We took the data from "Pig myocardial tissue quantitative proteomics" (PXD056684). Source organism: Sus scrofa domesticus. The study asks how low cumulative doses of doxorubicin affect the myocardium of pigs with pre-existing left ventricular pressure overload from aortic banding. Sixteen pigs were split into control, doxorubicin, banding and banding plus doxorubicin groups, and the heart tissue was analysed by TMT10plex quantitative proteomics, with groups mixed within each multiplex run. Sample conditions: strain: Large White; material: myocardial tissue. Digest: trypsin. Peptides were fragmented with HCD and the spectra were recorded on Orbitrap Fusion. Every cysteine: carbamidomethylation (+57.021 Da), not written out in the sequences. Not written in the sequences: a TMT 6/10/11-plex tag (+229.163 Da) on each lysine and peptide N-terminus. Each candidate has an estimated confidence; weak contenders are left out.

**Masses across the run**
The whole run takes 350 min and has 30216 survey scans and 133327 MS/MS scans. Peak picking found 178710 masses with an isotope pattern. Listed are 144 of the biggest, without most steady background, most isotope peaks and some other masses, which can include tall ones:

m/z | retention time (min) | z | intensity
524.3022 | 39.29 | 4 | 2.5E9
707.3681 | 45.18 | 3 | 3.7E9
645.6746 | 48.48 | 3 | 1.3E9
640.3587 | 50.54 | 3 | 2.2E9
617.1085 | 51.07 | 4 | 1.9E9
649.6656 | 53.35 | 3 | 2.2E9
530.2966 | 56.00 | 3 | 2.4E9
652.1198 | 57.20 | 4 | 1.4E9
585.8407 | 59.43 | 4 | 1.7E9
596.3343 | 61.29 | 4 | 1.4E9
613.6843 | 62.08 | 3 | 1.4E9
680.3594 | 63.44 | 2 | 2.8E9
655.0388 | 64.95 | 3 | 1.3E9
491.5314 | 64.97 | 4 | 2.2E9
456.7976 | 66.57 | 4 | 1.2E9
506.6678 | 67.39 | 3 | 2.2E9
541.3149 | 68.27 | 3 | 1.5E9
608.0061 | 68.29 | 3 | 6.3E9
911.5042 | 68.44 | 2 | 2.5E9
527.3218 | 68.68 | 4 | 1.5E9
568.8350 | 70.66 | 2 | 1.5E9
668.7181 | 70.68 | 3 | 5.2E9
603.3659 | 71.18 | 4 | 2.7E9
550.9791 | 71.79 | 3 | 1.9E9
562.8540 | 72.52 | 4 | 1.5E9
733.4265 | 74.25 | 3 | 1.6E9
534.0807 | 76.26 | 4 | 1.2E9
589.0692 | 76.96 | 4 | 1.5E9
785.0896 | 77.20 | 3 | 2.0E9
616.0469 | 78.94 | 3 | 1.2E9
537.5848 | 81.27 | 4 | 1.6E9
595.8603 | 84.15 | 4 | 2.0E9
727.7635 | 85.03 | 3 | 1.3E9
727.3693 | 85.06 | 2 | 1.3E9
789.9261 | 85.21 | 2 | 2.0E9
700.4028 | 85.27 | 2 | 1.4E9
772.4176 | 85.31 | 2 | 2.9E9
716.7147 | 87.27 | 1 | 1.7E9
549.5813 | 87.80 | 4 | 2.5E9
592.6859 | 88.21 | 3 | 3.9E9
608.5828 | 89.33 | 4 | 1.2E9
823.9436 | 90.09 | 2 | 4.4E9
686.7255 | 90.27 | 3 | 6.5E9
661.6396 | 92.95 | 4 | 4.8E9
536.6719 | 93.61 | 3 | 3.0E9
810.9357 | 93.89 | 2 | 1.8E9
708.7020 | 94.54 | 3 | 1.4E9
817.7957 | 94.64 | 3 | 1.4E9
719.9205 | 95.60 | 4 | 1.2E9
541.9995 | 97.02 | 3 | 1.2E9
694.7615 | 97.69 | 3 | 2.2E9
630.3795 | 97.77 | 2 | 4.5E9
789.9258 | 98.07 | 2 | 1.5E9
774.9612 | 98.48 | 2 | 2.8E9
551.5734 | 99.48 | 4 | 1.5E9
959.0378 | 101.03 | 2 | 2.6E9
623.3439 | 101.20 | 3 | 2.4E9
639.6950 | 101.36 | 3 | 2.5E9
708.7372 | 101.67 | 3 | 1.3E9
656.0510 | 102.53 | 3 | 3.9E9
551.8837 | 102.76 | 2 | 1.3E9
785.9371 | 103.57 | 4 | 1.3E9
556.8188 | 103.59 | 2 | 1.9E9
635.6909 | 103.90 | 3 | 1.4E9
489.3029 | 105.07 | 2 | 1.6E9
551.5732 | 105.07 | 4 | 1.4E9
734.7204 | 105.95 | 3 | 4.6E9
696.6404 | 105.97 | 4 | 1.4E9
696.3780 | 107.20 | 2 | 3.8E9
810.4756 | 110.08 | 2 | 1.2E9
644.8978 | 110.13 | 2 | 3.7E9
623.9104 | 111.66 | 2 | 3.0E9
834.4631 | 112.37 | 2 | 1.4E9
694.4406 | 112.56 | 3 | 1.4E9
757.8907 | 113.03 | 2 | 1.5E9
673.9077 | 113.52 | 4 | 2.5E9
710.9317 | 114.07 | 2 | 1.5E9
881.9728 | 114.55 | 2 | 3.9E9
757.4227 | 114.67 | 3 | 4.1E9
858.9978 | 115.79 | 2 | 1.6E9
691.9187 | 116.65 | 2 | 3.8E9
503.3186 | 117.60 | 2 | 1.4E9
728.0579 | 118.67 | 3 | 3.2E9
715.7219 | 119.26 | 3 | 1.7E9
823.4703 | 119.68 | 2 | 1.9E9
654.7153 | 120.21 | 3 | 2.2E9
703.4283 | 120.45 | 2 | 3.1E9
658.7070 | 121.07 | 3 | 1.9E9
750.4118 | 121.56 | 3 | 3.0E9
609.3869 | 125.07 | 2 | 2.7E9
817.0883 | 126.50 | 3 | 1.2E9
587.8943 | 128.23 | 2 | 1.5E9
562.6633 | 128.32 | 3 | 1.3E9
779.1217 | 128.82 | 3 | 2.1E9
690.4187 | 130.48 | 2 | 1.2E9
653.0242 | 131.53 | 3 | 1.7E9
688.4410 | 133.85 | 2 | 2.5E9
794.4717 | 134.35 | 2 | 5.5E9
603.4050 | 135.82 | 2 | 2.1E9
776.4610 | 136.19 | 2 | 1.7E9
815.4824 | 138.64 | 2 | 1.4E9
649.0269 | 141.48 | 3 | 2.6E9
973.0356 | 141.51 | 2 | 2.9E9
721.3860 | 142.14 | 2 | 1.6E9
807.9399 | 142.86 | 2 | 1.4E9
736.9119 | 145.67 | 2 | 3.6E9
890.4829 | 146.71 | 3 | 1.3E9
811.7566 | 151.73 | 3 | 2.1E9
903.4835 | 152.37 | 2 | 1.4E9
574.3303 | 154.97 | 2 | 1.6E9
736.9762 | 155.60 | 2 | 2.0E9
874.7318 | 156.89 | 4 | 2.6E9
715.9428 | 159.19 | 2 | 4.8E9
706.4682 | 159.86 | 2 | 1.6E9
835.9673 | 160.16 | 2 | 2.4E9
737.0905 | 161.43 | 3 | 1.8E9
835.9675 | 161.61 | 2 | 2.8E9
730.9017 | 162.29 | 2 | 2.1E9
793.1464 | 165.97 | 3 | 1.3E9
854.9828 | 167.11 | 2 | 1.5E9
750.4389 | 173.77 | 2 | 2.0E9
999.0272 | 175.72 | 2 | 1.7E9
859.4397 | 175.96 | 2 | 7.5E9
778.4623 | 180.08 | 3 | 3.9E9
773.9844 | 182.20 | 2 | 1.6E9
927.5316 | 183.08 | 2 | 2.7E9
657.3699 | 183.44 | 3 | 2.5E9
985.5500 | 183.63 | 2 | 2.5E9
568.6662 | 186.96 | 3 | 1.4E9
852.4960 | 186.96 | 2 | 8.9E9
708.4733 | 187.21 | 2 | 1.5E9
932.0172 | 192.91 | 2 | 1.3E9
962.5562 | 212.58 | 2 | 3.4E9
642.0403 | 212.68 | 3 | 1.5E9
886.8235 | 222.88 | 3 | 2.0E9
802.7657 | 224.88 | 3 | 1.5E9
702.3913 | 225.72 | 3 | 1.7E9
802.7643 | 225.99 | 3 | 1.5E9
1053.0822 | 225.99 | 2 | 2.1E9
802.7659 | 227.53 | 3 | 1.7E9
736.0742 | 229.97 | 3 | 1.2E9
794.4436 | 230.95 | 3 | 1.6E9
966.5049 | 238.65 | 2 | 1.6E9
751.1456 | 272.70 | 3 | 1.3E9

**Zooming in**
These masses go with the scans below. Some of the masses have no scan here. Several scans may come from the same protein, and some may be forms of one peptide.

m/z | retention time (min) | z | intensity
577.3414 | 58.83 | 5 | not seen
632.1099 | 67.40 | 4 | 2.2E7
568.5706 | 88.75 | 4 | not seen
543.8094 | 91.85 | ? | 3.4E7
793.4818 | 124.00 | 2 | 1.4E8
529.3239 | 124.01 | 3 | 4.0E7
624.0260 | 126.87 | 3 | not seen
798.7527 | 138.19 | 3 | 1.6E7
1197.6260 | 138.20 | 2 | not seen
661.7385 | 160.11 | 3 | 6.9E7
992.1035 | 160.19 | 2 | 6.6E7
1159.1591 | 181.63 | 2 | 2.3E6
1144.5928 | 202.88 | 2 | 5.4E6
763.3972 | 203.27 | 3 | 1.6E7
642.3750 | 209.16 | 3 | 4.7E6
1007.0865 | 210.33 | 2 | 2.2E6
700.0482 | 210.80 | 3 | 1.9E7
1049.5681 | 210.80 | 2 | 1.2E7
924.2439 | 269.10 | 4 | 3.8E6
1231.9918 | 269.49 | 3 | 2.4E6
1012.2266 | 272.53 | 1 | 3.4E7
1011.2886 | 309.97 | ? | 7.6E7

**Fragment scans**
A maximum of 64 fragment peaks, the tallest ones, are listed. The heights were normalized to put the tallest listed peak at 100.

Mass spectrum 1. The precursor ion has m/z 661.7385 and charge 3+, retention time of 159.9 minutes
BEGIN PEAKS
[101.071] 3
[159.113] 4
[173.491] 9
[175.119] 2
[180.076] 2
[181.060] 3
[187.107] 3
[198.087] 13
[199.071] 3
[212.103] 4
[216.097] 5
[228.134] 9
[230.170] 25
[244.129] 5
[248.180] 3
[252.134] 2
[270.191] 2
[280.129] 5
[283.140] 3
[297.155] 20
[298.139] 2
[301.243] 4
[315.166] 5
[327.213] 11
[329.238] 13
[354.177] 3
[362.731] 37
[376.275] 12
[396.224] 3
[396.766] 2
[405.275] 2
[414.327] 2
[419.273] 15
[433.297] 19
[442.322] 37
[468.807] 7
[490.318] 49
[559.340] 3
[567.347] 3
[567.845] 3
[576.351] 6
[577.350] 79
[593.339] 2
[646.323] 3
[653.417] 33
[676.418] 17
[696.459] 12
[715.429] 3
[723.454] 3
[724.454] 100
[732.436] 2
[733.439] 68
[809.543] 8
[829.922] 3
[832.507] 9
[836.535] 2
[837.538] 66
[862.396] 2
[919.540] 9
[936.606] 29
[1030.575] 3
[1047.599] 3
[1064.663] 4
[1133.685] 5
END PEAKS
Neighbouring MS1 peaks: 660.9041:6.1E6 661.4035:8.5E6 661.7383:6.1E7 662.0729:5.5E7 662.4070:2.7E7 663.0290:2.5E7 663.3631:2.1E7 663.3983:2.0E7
Peak identities: Q immonium at 101.071, int(SV-CO) at 159.113, int(SV) at 187.107, int(QS-H2O) at 198.087, int(PN) at 212.103, int(QS) at 216.097, int(VQ) at 228.134, intact tag at 230.170, int(SVG) at 244.129, int(PNA) at 283.140, int(VQS-H2O) at 297.155, a1 at 301.243, int(VQS) at 315.166, b1 at 329.238, y1 at 376.275, int(LPNA) at 396.224, a2 at 414.327, y2 at 433.297, b2 at 442.322, y3 at 490.318, y4-H2O at 559.340, y4 at 577.350, b4 at 653.417, y5 at 676.418, a5 at 696.459, y6-H2O at 715.429, b5 at 724.454, y6 at 733.439, a6 at 809.543, y7 at 832.507, b6 at 837.538, y8 at 919.540, b7 at 936.606, y9-NH3 at 1030.575, y9 at 1047.599, b8 at 1064.663, b9-H2O at 1133.685
Matches:
* VLPNAIVQSVGVSGGK (prob. 99%)
Source protein: Apoptosis-inducing factor 1, mitochondrial (AIFM1, A0A0B8RTX7)

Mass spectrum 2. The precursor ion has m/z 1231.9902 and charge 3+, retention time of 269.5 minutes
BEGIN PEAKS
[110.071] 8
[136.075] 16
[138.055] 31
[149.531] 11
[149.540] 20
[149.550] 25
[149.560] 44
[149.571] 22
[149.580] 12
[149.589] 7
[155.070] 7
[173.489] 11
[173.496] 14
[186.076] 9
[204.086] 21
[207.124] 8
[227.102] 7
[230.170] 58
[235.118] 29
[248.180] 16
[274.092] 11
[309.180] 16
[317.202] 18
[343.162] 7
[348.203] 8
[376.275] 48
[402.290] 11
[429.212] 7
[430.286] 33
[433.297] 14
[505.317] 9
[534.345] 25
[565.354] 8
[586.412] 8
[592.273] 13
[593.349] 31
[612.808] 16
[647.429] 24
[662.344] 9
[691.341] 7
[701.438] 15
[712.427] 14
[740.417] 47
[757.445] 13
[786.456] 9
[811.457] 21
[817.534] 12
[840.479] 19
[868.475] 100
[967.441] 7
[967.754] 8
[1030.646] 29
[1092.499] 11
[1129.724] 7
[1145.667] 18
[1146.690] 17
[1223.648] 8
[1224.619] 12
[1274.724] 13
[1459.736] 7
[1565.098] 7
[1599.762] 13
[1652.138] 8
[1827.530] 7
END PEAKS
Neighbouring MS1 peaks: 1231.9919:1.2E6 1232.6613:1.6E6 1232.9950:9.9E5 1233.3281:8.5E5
Peak identities: H immonium at 110.071, Y immonium at 136.075, int(PH-CO) at 207.124, intact tag at 230.170, int(PH) at 235.118, b1 at 317.202, int(LPH) at 348.203, y1 at 376.275, a2 at 402.290, int(PPSF) at 429.212, b2 at 430.286, y2 at 433.297, y3 at 534.345, a3 at 565.354, int(PPSFY) at 592.273, b3 at 593.349, y4 at 647.429, int(PPSFYV) at 691.341, a4 at 712.427, b4 at 740.417, y14²⁺ at 811.457, y6 at 817.534, a5 at 840.479, b5 at 868.475, y9 at 1030.646, y10 at 1145.667, y11 at 1274.724, b10 at 1459.736
Matches:
* SIYFQPPSFYVSAQDLPHIEN(+0.98)GGVAVLTGK (prob. 99%)
Source protein: Apoptosis-inducing factor 1, mitochondrial (AIFM1, A0A0B8RTX7)

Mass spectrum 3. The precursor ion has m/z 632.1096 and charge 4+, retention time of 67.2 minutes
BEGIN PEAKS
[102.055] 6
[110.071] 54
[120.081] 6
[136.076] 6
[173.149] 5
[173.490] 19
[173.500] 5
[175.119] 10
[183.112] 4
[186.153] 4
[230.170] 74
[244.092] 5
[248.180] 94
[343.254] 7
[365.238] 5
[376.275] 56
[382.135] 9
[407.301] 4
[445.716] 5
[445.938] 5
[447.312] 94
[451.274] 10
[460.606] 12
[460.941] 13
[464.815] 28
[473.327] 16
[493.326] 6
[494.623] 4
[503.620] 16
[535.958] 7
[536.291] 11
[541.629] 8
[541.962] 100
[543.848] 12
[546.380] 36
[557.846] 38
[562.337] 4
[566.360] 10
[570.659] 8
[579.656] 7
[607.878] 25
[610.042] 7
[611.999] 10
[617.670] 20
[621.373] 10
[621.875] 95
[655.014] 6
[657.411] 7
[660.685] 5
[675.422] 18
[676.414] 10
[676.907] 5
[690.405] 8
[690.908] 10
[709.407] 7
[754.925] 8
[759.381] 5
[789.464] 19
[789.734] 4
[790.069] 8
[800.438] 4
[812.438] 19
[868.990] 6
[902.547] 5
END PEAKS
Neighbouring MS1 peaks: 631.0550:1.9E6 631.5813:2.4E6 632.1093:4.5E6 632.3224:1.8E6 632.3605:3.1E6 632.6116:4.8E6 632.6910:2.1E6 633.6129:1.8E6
Peak identities: E immonium at 102.055, H immonium at 110.071, intact tag at 230.170, int(NE) at 244.092, b1 at 343.254, y1 at 376.275, int(HED) at 382.135, b3²⁺ at 407.301, y2 at 447.312, b8³⁺ at 460.606, b8³⁺ M+1 at 460.941, b4²⁺ at 464.815, b5²⁺ at 493.326, b9³⁺ at 503.620, b10³⁺ at 541.962, y3 at 546.380, b6²⁺ at 557.846, b11³⁺ at 579.656, b12³⁺ at 617.670, b7²⁺ at 621.875, y4-H2O at 657.411, b13³⁺ at 660.685, y4 at 675.422, b8²⁺ at 690.405, b8²⁺ M+1 at 690.908, b9²⁺ at 754.925, y5 at 789.464, b10²⁺ at 812.438, b11²⁺ at 868.990, y6 at 902.547
Matches:
* IIKDGEQHEDLNEVAK (prob. 99%)
Source protein: Apoptosis-inducing factor 1, mitochondrial (AIFM1, A0A0B8RTX7)

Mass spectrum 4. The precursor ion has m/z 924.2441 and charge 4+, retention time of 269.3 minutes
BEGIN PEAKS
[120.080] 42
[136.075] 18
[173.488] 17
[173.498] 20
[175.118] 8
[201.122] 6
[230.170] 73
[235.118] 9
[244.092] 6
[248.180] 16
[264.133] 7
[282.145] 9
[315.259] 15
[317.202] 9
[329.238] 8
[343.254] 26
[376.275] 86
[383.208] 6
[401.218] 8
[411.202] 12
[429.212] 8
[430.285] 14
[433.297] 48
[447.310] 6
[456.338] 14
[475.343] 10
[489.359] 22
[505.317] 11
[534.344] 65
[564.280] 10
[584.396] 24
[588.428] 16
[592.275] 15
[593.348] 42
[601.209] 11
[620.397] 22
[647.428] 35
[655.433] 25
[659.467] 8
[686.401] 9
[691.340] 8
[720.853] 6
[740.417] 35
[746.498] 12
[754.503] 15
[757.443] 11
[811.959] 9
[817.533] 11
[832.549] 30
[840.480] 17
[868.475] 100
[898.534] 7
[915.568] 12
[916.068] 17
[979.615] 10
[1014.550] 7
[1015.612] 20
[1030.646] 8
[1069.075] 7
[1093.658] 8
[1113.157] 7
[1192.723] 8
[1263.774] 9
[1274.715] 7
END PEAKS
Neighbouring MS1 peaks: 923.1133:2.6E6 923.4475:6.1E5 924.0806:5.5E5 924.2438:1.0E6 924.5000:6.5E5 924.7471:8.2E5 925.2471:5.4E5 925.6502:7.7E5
Same neutral mass as scan 2, at another charge and at about the same time. Shared peaks include that scan's b5, y1, y2, y3, y4, y6, y9 and y11.
Peak identities: F immonium at 120.080, Y immonium at 136.075, intact tag at 230.170, int(PH) at 235.118, int(QD) at 244.092, int(PPS-H2O) at 264.133, int(PPS) at 282.145, b1 at 317.202, y1 at 376.275, int(PPSF) at 429.212, b2 at 430.285, y2 at 433.297, y3 at 534.344, int(PPSFY) at 592.275, b3 at 593.348, y4 at 647.428, int(PPSFYV) at 691.340, b4 at 740.417, y5 at 746.498, y6 at 817.533, a5 at 840.480, b5 at 868.475, y9 at 1030.646, y11 at 1274.715
Matches:
* SIYFQPPSFYVSAQDLPHIEN(+0.98)GGVAVLTGK (prob. 90%)
Source protein: Apoptosis-inducing factor 1, mitochondrial (AIFM1, A0A0B8RTX7)

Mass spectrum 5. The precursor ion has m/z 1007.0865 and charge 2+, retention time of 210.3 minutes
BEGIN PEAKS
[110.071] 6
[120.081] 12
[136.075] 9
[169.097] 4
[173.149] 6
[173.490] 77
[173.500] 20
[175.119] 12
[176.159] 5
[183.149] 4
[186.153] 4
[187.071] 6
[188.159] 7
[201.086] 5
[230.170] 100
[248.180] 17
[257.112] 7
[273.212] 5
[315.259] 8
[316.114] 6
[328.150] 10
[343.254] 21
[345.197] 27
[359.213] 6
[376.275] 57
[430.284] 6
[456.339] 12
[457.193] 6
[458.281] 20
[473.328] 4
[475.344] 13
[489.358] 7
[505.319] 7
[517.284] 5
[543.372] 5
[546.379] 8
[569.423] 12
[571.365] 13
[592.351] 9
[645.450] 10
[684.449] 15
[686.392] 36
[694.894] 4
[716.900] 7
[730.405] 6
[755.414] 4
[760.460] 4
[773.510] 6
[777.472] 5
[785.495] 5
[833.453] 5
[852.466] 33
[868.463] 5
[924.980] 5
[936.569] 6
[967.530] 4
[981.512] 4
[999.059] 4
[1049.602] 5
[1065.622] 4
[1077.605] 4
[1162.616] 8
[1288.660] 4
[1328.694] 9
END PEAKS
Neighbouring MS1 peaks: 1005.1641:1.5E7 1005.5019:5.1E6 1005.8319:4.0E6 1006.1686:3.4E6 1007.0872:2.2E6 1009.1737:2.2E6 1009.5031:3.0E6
Peak identities: Y immonium at 136.075, intact tag at 230.170, a1 at 315.259, b1 at 343.254, y1 at 376.275, b2 at 456.339, y2 at 475.344, b3 at 569.423, y4 at 645.450, b4 at 684.449, y5 at 773.510, b5 at 785.495, y6 at 936.569, a7 at 1049.602, y7 at 1065.622, b7 at 1077.605
Matches:
* LLLDTYEYQGLVK (prob. 99%)
Source protein: CENP-V/GFA domain-containing protein (A0A4X1SS68)

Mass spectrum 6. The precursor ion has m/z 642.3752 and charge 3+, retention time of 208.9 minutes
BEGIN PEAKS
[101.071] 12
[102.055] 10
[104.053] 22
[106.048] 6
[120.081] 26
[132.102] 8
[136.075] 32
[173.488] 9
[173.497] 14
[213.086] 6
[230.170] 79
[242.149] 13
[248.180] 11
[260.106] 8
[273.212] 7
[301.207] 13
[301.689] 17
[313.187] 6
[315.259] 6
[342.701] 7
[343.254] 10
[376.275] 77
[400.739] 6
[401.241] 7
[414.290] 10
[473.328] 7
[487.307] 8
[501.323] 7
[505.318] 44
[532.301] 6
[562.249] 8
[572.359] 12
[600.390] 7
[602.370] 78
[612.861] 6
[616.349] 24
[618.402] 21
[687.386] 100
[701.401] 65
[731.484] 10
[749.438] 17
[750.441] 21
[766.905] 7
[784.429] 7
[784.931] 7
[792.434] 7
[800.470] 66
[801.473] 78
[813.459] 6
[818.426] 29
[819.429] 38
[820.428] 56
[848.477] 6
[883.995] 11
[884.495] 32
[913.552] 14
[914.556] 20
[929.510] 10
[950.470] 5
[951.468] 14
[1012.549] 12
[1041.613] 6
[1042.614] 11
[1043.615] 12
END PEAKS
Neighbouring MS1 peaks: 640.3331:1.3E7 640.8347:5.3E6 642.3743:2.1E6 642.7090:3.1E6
Peak identities: no assignments
Matches: none found

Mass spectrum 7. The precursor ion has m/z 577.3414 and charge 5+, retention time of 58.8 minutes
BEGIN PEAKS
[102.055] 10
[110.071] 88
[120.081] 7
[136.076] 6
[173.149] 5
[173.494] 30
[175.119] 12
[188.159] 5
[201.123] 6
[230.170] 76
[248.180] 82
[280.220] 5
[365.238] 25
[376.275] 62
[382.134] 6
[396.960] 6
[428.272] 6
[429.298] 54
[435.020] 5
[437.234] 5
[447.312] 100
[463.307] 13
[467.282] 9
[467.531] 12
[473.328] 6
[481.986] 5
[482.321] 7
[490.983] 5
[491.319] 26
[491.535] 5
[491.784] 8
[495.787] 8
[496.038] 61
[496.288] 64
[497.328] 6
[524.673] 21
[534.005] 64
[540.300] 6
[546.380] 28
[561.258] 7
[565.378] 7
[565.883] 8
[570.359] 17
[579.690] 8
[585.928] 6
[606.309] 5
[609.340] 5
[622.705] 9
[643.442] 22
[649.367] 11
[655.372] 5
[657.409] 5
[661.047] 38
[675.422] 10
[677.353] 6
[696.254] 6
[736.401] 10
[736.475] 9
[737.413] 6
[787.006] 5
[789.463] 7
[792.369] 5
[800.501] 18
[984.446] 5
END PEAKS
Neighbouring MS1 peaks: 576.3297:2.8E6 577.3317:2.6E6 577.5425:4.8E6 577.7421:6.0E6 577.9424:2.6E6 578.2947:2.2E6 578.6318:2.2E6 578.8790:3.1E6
Compared with scan 3, the neutral mass is about 357.26 Da heavier. The peaks in common include that scan's y1, y2, y3, y4 and y5. Moved by the same mass, divided by the ion's charge: that scan's b3²⁺ to 585.928 (b4²⁺ here), b4²⁺ to 643.442 (b5²⁺ here), b6²⁺ to 736.475 (b7²⁺ here), b7²⁺ to 800.501 (b8²⁺ here), b8³⁺ to 579.690 (b9³⁺ here).
Peak identities: E immonium at 102.055, H immonium at 110.071, intact tag at 230.170, y1 at 376.275, int(HED) at 382.134, b5³⁺ at 429.298, y2 at 447.312, b7³⁺ at 491.319, b8³⁺ at 534.005, y3 at 546.380, b9³⁺ at 579.690, b4²⁺ at 585.928, b10³⁺ at 622.705, b5²⁺ at 643.442, y4-H2O at 657.409, b11³⁺ at 661.047, y4 at 675.422, b7²⁺ at 736.475, y5 at 789.463, b8²⁺ at 800.501
Matches:
* KIIKDGEQHEDLNEVAK (prob. 99%)
Source protein: Apoptosis-inducing factor 1, mitochondrial (AIFM1, A0A0B8RTX7)

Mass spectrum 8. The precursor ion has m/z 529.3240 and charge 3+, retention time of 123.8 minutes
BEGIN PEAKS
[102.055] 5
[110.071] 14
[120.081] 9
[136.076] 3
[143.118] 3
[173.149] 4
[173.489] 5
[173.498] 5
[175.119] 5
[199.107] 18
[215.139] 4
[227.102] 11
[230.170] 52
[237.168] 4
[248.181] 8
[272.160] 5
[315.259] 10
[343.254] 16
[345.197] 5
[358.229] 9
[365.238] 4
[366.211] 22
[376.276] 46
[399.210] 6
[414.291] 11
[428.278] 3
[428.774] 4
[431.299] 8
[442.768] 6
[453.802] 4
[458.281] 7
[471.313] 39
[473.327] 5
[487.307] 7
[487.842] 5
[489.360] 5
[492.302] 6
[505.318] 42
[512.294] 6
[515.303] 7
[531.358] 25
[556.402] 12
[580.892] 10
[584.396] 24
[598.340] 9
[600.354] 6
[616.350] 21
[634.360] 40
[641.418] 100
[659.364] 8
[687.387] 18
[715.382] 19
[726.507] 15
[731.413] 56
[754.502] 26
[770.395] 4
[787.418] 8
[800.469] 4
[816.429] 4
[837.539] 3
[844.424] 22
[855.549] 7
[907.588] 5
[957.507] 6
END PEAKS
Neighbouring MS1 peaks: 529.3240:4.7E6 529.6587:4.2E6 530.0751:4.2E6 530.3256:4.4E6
Peak identities: E immonium at 102.055, int(TP) at 199.107, int(LT) at 215.139, int(PE) at 227.102, intact tag at 230.170, int(GLT) at 272.160, a1 at 315.259, b1 at 343.254, y4²⁺ at 366.211, y1 at 376.276, b2 at 414.291, b3 at 471.313, y2-H2O at 487.307, y2 at 505.318, a4 at 556.402, b4 at 584.396, y3-H2O at 616.350, y3 at 634.360, b5 at 641.418, a6 at 726.507, y4 at 731.413, b6 at 754.502, b7-H2O at 837.539, b7 at 855.549
Matches:
* IAGLGLTPEEK (prob. 99%)
Source protein: Apoptosis-inducing factor 1, mitochondrial (AIFM1, A0A0B8RTX7)

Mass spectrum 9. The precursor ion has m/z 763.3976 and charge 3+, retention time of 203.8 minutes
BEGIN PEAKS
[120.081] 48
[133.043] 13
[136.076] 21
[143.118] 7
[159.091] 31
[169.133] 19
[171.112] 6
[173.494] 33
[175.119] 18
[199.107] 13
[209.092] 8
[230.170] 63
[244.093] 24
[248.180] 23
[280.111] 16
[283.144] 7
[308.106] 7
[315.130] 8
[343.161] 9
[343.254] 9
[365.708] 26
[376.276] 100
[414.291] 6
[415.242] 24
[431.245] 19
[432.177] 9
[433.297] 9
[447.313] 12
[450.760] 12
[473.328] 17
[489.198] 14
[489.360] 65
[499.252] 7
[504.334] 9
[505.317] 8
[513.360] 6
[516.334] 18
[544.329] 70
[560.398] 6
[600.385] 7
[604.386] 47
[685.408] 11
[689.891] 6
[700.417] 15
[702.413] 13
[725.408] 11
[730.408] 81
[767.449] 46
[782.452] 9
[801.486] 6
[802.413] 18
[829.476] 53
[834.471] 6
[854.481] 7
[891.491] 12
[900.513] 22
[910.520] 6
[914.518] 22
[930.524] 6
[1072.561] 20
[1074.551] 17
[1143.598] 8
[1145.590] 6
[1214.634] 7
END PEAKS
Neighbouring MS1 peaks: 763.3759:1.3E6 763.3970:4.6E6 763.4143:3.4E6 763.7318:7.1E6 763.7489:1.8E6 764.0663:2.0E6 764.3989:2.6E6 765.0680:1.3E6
Peak identities: F immonium at 120.081, C(cam) immonium at 133.043, Y immonium at 136.076, int(VA-CO) at 143.118, W immonium at 159.091, int(VA) at 171.112, intact tag at 230.170, int(AGD) at 244.093, int(CF-CO) at 280.111, int(CF) at 308.106, int(AGDA) at 315.130, int(VAGD) at 343.161, y1 at 376.276, b2 at 431.245, y2 at 489.360, a3 at 516.334, b3 at 544.329, y3 at 604.386, a4 at 702.413, b4 at 730.408, y4 at 767.449, a5 at 801.486, b5 at 829.476, b6 at 900.513, y5 at 914.518, b8 at 1072.561, y6 at 1074.551, b9 at 1143.598, y7 at 1145.590, b10 at 1214.634
Matches:
* SNIWVAGDAACFYDIK (prob. 99%)
Source protein: Apoptosis-inducing factor 1, mitochondrial (AIFM1, A0A0B8RTX7)

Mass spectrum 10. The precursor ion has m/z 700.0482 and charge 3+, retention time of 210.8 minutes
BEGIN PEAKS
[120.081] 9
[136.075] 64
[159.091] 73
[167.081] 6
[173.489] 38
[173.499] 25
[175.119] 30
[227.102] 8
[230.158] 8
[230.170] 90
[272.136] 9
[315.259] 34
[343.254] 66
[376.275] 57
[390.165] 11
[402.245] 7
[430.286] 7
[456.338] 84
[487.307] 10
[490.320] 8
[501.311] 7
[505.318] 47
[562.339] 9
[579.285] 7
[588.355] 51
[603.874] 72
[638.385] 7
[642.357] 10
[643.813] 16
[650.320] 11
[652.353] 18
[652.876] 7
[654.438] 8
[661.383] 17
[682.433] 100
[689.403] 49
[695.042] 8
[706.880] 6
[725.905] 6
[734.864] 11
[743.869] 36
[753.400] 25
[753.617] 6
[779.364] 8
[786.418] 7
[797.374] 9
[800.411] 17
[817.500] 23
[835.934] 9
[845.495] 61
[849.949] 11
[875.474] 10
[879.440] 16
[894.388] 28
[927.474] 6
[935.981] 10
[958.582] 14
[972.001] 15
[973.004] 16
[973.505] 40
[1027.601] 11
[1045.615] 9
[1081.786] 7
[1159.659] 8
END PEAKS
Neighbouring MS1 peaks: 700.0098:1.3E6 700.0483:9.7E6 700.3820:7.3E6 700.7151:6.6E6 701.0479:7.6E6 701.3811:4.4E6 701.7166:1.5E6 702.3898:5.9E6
Peak identities: Y immonium at 136.075, W immonium at 159.091, int(PE) at 227.102, intact tag at 230.170, a1 at 315.259, b1 at 343.254, y1 at 376.275, int(PEY) at 390.165, b2 at 456.338, y2-H2O at 487.307, y2 at 505.318, y3-CH4SO at 588.355, y3 at 652.353, a4 at 654.438, b4 at 682.433, y4-CH4SO at 689.403, y4 at 753.400, a5 at 817.500, b5 at 845.495, b6 at 958.582, b7-H2O at 1027.601, b7 at 1045.615, b8 at 1159.659
Matches:
* ILPEYLSNWTM(+15.99)EK (prob. 99%)
Source protein: Apoptosis-inducing factor 1, mitochondrial (AIFM1, A0A0B8RTX7)

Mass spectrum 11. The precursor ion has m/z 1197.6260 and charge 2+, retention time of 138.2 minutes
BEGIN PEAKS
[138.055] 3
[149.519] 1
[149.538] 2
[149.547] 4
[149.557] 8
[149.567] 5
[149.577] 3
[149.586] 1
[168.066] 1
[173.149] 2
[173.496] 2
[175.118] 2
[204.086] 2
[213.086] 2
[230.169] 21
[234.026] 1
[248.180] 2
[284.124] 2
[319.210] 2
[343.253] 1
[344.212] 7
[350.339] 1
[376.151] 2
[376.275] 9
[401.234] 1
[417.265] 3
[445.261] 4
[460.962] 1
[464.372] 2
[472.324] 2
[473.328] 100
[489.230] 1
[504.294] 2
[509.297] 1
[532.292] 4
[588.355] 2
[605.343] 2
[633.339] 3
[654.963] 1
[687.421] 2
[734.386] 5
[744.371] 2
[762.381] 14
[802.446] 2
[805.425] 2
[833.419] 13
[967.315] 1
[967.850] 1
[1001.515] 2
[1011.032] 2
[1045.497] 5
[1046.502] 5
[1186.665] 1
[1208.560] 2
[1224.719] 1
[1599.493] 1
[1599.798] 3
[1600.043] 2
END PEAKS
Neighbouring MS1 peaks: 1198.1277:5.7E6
Peak identities: int(PD) at 213.086, intact tag at 230.169, int(APD) at 284.124, b1 at 344.212, int(PDY) at 376.151, y1 at 376.275, a2 at 417.265, b2 at 445.261, y2 at 473.328, int(PDYL) at 489.230, a3 at 504.294, b3 at 532.292, y3 at 588.355, a4 at 605.343, b4 at 633.339, y4 at 687.421, a5 at 734.386, b5-H2O at 744.371, b5 at 762.381, y5 at 802.446, a6 at 805.425, b6 at 833.419, b8 at 1045.497, b8 M+1 at 1046.502, b9 at 1208.560
Matches:
* NTSTEAPDYLATVDVDPK (prob. 99%)
Source protein: Methanethiol oxidase (SELENBP1, A0A8D1G709)

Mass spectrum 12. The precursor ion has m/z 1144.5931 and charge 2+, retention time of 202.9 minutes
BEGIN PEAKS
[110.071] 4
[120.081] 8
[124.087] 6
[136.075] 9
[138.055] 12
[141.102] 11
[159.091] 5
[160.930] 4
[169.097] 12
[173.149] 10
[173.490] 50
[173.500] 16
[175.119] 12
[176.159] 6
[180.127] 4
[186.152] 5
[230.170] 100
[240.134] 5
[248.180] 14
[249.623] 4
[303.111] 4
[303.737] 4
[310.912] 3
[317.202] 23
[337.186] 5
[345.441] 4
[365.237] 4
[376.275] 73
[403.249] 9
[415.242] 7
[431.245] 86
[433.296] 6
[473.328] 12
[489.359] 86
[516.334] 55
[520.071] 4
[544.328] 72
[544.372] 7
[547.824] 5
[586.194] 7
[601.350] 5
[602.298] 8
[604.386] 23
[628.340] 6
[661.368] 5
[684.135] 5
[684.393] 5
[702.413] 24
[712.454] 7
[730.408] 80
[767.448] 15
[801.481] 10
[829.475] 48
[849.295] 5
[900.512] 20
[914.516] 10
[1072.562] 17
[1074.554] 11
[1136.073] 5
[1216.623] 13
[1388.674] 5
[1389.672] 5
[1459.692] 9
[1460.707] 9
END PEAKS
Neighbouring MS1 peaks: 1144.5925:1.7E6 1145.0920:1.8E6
The same neutral mass as scan 9, in a different charge state. Shared peaks include scan 9's b6, b8, y1, y2, y3, y4, y5 and y6.
Peak identities: F immonium at 120.081, Y immonium at 136.075, W immonium at 159.091, intact tag at 230.170, int(AAC) at 303.111, b1 at 317.202, y1 at 376.275, a2 at 403.249, b2 at 431.245, y2 at 489.359, a3 at 516.334, b3 at 544.328, int(CFYD) at 586.194, y3 at 604.386, a4 at 702.413, b4 at 730.408, y4 at 767.448, a5 at 801.481, b5 at 829.475, b6 at 900.512, y5 at 914.516, b8 at 1072.562, y6 at 1074.554, parent-NH3²⁺ at 1136.073, y8 at 1216.623, y10 at 1388.674, y10 M+1 at 1389.672
Matches:
* SNIWVAGDAACFYDIK (prob. 99%)
Source protein: Apoptosis-inducing factor 1, mitochondrial (AIFM1, A0A0B8RTX7)

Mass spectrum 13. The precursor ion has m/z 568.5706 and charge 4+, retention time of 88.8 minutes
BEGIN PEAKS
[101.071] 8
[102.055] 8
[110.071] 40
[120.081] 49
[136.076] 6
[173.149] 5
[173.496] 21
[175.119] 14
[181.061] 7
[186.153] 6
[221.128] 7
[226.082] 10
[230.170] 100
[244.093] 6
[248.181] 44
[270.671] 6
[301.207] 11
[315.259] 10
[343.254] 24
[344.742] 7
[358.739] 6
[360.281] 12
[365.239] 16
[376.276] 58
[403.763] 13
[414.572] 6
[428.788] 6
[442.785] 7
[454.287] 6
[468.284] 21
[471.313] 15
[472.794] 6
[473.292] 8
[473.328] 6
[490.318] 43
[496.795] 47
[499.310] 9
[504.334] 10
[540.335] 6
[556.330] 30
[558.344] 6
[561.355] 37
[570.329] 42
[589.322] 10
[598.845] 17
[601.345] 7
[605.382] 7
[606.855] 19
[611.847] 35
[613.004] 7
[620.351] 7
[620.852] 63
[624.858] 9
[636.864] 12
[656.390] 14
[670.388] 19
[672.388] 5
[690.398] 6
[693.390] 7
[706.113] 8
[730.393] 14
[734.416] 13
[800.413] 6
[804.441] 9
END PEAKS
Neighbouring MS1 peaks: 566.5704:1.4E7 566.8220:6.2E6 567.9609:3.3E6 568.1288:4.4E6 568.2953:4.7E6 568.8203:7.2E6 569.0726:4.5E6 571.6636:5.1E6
Peak identities: E immonium at 102.055, intact tag at 230.170, b1 at 301.207, y1 at 376.276, y3 at 504.334, y4 at 605.382
Matches:
* ACDVPIEEGPVLRTGAK picked at isotope +1 (prob. 30%)

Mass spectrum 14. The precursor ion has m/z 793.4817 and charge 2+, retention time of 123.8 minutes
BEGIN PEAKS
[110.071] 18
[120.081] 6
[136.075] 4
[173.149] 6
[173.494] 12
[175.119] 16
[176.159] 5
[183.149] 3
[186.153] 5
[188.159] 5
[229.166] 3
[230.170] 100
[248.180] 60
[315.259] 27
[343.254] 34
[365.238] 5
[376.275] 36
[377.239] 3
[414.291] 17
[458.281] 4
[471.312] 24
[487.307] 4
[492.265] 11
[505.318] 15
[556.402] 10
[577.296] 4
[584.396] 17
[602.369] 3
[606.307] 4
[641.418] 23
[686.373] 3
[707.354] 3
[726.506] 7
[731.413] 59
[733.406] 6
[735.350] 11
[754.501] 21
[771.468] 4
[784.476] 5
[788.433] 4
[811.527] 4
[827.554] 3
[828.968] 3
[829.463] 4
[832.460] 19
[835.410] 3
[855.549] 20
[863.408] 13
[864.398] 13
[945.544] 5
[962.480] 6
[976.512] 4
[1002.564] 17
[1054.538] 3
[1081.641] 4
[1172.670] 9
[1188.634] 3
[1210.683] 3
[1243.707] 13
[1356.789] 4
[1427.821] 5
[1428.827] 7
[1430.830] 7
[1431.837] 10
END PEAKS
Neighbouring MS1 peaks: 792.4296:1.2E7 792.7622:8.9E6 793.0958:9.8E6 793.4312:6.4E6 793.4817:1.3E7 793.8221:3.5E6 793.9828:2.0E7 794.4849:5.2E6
The same neutral mass as scan 8, in a different charge state and at about the same time. The peaks in common include that scan's b3, b4, b5, b6, b7, y1, y2 and y4.
Peak identities: intact tag at 230.170, a1 at 315.259, b1 at 343.254, y1 at 376.275, b2 at 414.291, b3 at 471.312, y2-H2O at 487.307, y2 at 505.318, a4 at 556.402, b4 at 584.396, b5 at 641.418, a6 at 726.506, y4 at 731.413, b6 at 754.501, parent-H2O²⁺ at 784.476, a7 at 827.554, y5 at 832.460, b7 at 855.549, y6 at 945.544, y7 at 1002.564, b9 at 1081.641, y9 at 1172.670, b10 at 1210.683, y10 at 1243.707
Matches:
* IAGLGLTPEEK (prob. 99%)
Source protein: Apoptosis-inducing factor 1, mitochondrial (AIFM1, A0A0B8RTX7)

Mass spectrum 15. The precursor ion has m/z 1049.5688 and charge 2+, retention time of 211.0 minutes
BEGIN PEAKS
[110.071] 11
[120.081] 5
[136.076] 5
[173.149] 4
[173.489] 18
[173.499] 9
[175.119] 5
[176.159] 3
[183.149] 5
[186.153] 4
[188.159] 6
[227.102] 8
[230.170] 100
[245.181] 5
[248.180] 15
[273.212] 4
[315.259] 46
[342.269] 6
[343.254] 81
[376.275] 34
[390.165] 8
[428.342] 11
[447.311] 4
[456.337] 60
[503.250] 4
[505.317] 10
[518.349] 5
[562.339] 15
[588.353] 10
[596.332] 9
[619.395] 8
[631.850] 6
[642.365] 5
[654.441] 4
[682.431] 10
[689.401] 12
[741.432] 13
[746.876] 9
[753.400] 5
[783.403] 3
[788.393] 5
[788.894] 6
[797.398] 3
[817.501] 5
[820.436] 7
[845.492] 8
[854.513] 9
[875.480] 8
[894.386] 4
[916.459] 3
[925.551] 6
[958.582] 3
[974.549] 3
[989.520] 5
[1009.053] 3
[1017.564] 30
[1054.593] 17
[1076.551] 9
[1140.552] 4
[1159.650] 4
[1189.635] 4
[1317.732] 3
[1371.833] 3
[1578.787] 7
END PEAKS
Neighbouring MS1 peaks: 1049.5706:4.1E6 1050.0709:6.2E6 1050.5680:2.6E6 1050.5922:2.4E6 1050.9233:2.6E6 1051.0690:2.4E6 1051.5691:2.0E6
Same neutral mass as scan 10, in a different charge state and at about the same time. The peaks in common include scan 10's b2, b4, b5, b6, b8, y1, y2 and y4.
Peak identities: Y immonium at 136.076, intact tag at 230.170, a1 at 315.259, b1 at 343.254, y1 at 376.275, int(PEY) at 390.165, a2 at 428.342, b2 at 456.337, int(LPEY) at 503.250, y2 at 505.317, y3-CH4SO at 588.353, a4 at 654.441, b4 at 682.431, y4-CH4SO at 689.401, y4 at 753.400, a5 at 817.501, b5 at 845.492, y5-CH4SO at 875.480, b6 at 958.582, y6-CH4SO at 989.520, parent-CH4SO²⁺ at 1017.564, y7-CH4SO at 1076.551, y7 at 1140.552, b8 at 1159.650, y8-CH4SO at 1189.635, y11-CH4SO at 1578.787
Matches:
* ILPEYLSNWTM(+15.99)EK (prob. 99%)
Source protein: Apoptosis-inducing factor 1, mitochondrial (AIFM1, A0A0B8RTX7)

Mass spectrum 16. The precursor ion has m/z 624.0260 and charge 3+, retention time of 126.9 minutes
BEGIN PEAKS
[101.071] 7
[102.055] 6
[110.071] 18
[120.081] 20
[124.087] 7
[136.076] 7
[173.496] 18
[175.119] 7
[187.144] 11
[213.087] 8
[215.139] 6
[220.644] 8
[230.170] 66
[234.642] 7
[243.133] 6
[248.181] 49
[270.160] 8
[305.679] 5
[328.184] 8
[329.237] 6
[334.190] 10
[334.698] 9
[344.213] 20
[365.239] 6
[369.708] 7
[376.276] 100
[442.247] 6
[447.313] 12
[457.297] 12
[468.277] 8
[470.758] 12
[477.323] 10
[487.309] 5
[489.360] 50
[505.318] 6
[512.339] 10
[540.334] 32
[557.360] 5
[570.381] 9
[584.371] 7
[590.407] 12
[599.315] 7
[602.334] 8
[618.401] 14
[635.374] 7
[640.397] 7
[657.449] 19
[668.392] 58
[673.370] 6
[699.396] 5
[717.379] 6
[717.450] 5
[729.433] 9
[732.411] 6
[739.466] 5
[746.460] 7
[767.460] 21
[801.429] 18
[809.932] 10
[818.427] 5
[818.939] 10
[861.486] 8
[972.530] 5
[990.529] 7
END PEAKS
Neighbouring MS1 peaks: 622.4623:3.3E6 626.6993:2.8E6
Peak identities: Q immonium at 101.071, E immonium at 102.055, intact tag at 230.170, b2 at 344.213, y1 at 376.276, y2 at 489.360, a4 at 512.339, b4 at 540.334, y3 at 618.401, a5 at 640.397, b5 at 668.392, y4-NH3 at 729.433, a6 at 739.466, y4 at 746.460, b6 at 767.460, y5 at 861.486, y6 at 990.529
Matches:
* GGPVQVLEDQELK (prob. 99%)
Source protein: Methanethiol oxidase (SELENBP1, A0A8D1G709)

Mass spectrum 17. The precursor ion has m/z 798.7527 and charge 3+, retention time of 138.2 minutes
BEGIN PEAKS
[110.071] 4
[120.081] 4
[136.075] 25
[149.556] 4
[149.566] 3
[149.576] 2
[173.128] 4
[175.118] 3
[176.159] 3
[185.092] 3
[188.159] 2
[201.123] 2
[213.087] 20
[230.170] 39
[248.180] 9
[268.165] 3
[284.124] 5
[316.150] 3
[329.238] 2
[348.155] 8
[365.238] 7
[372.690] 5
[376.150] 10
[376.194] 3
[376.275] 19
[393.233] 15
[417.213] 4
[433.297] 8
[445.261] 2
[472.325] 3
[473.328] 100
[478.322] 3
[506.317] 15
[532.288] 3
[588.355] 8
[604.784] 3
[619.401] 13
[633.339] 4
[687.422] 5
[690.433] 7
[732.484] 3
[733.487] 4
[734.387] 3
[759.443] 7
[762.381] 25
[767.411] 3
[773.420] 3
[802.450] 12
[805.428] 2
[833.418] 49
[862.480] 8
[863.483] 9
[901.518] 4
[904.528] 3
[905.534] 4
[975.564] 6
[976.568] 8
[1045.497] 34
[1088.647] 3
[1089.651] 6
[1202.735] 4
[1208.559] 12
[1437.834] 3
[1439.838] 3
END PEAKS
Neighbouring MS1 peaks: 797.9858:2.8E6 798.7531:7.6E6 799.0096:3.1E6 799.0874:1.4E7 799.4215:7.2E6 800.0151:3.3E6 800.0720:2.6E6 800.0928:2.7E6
Same neutral mass as scan 11, in a different charge state and at about the same time. The peaks in common include that scan's b6, b8, b9, y1, y2, y3, y4 and y5.
Peak identities: Y immonium at 136.075, int(TV-CO) at 173.128, int(PD-CO) at 185.092, int(TV) at 201.123, int(PD) at 213.087, intact tag at 230.170, int(APD) at 284.124, int(TVD) at 316.150, int(PDY) at 376.150, y1 at 376.275, b2 at 445.261, y2 at 473.328, b3 at 532.288, y3 at 588.355, b4 at 633.339, y4 at 687.422, a5 at 734.387, b5 at 762.381, y5 at 802.450, a6 at 805.428, b6 at 833.418, y6 at 901.518, b8 at 1045.497, b9 at 1208.559
Matches:
* NTSTEAPDYLATVDVDPK (prob. 99%)
Source protein: Methanethiol oxidase (SELENBP1, A0A8D1G709)

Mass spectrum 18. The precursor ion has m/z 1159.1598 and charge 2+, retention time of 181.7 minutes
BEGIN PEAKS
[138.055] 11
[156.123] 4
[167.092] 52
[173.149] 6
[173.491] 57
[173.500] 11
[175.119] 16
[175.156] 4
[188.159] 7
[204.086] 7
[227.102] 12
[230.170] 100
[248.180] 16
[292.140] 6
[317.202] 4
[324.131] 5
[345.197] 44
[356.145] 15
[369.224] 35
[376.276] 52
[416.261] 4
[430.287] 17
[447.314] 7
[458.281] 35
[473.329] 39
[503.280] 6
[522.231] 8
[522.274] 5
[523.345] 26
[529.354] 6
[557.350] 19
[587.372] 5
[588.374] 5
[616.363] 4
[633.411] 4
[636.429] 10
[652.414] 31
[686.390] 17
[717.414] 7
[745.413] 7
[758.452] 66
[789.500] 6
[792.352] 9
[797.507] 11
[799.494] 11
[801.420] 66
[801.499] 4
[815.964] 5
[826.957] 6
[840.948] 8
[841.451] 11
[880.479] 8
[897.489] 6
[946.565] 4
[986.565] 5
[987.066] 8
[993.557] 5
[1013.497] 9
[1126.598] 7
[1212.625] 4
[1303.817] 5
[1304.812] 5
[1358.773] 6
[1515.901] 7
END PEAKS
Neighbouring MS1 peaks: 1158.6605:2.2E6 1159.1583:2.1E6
Peak identities: no assignments
Matches: unidentified
Seems to contain ions of: DIVEDPDKFYIFK [z=2] - y1 at 376.276, b2 at 458.281, y2 at 523.345, b3 at 557.350, y3 at 636.429, b4 at 686.390, y4 at 799.494, b5 at 801.420, y5 at 946.565, b7 at 1013.497, y6 at 1303.817, y8 at 1515.901

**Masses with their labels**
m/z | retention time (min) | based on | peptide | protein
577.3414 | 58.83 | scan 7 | KIIKDGEQHEDLNEVAK | AIFM1
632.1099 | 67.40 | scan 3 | IIKDGEQHEDLNEVAK | AIFM1
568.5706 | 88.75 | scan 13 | ACDVPIEEGPVLRTGAK picked at isotope +1 (only a guess) | -
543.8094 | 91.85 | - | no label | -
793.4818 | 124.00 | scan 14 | IAGLGLTPEEK | AIFM1
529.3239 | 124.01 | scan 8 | IAGLGLTPEEK | AIFM1
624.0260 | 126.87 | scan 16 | GGPVQVLEDQELK | SELENBP1
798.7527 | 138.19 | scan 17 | NTSTEAPDYLATVDVDPK | SELENBP1
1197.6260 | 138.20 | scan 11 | NTSTEAPDYLATVDVDPK | SELENBP1
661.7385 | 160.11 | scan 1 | VLPNAIVQSVGVSGGK | AIFM1
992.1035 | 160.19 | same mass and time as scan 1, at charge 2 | VLPNAIVQSVGVSGGK | AIFM1
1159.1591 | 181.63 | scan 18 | no label | -
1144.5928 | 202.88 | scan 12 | SNIWVAGDAACFYDIK | AIFM1
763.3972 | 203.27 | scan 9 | SNIWVAGDAACFYDIK | AIFM1
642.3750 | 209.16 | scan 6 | no label | -
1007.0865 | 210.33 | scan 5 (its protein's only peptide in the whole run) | LLLDTYEYQGLVK | CENP-V/GFA domain-containing protein (A0A4X1SS68) (rests on one peptide)
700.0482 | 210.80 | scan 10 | ILPEYLSNWTM(+15.99)EK | AIFM1
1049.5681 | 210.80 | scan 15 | ILPEYLSNWTM(+15.99)EK | AIFM1
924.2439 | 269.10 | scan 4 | SIYFQPPSFYVSAQDLPHIEN(+0.98)GGVAVLTGK | AIFM1
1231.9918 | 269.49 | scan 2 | SIYFQPPSFYVSAQDLPHIEN(+0.98)GGVAVLTGK | AIFM1
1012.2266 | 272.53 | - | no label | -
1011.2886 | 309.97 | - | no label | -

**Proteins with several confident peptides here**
- Scans 1, 2, 3, 4, 7, 8, 9, 10, 12, 14 and 15: 7 peptides of Apoptosis-inducing factor 1, mitochondrial (AIFM1, A0A0B8RTX7). These scans cover residues 99-109, 202-231, 343-355, 363-378, 431-446 and 590-606 of its 613 residues.
- Scans 11, 16 and 17: 2 peptides of Methanethiol oxidase (SELENBP1, A0A8D1G709). These scans cover residues 44-61 and 399-411 of its 513 residues.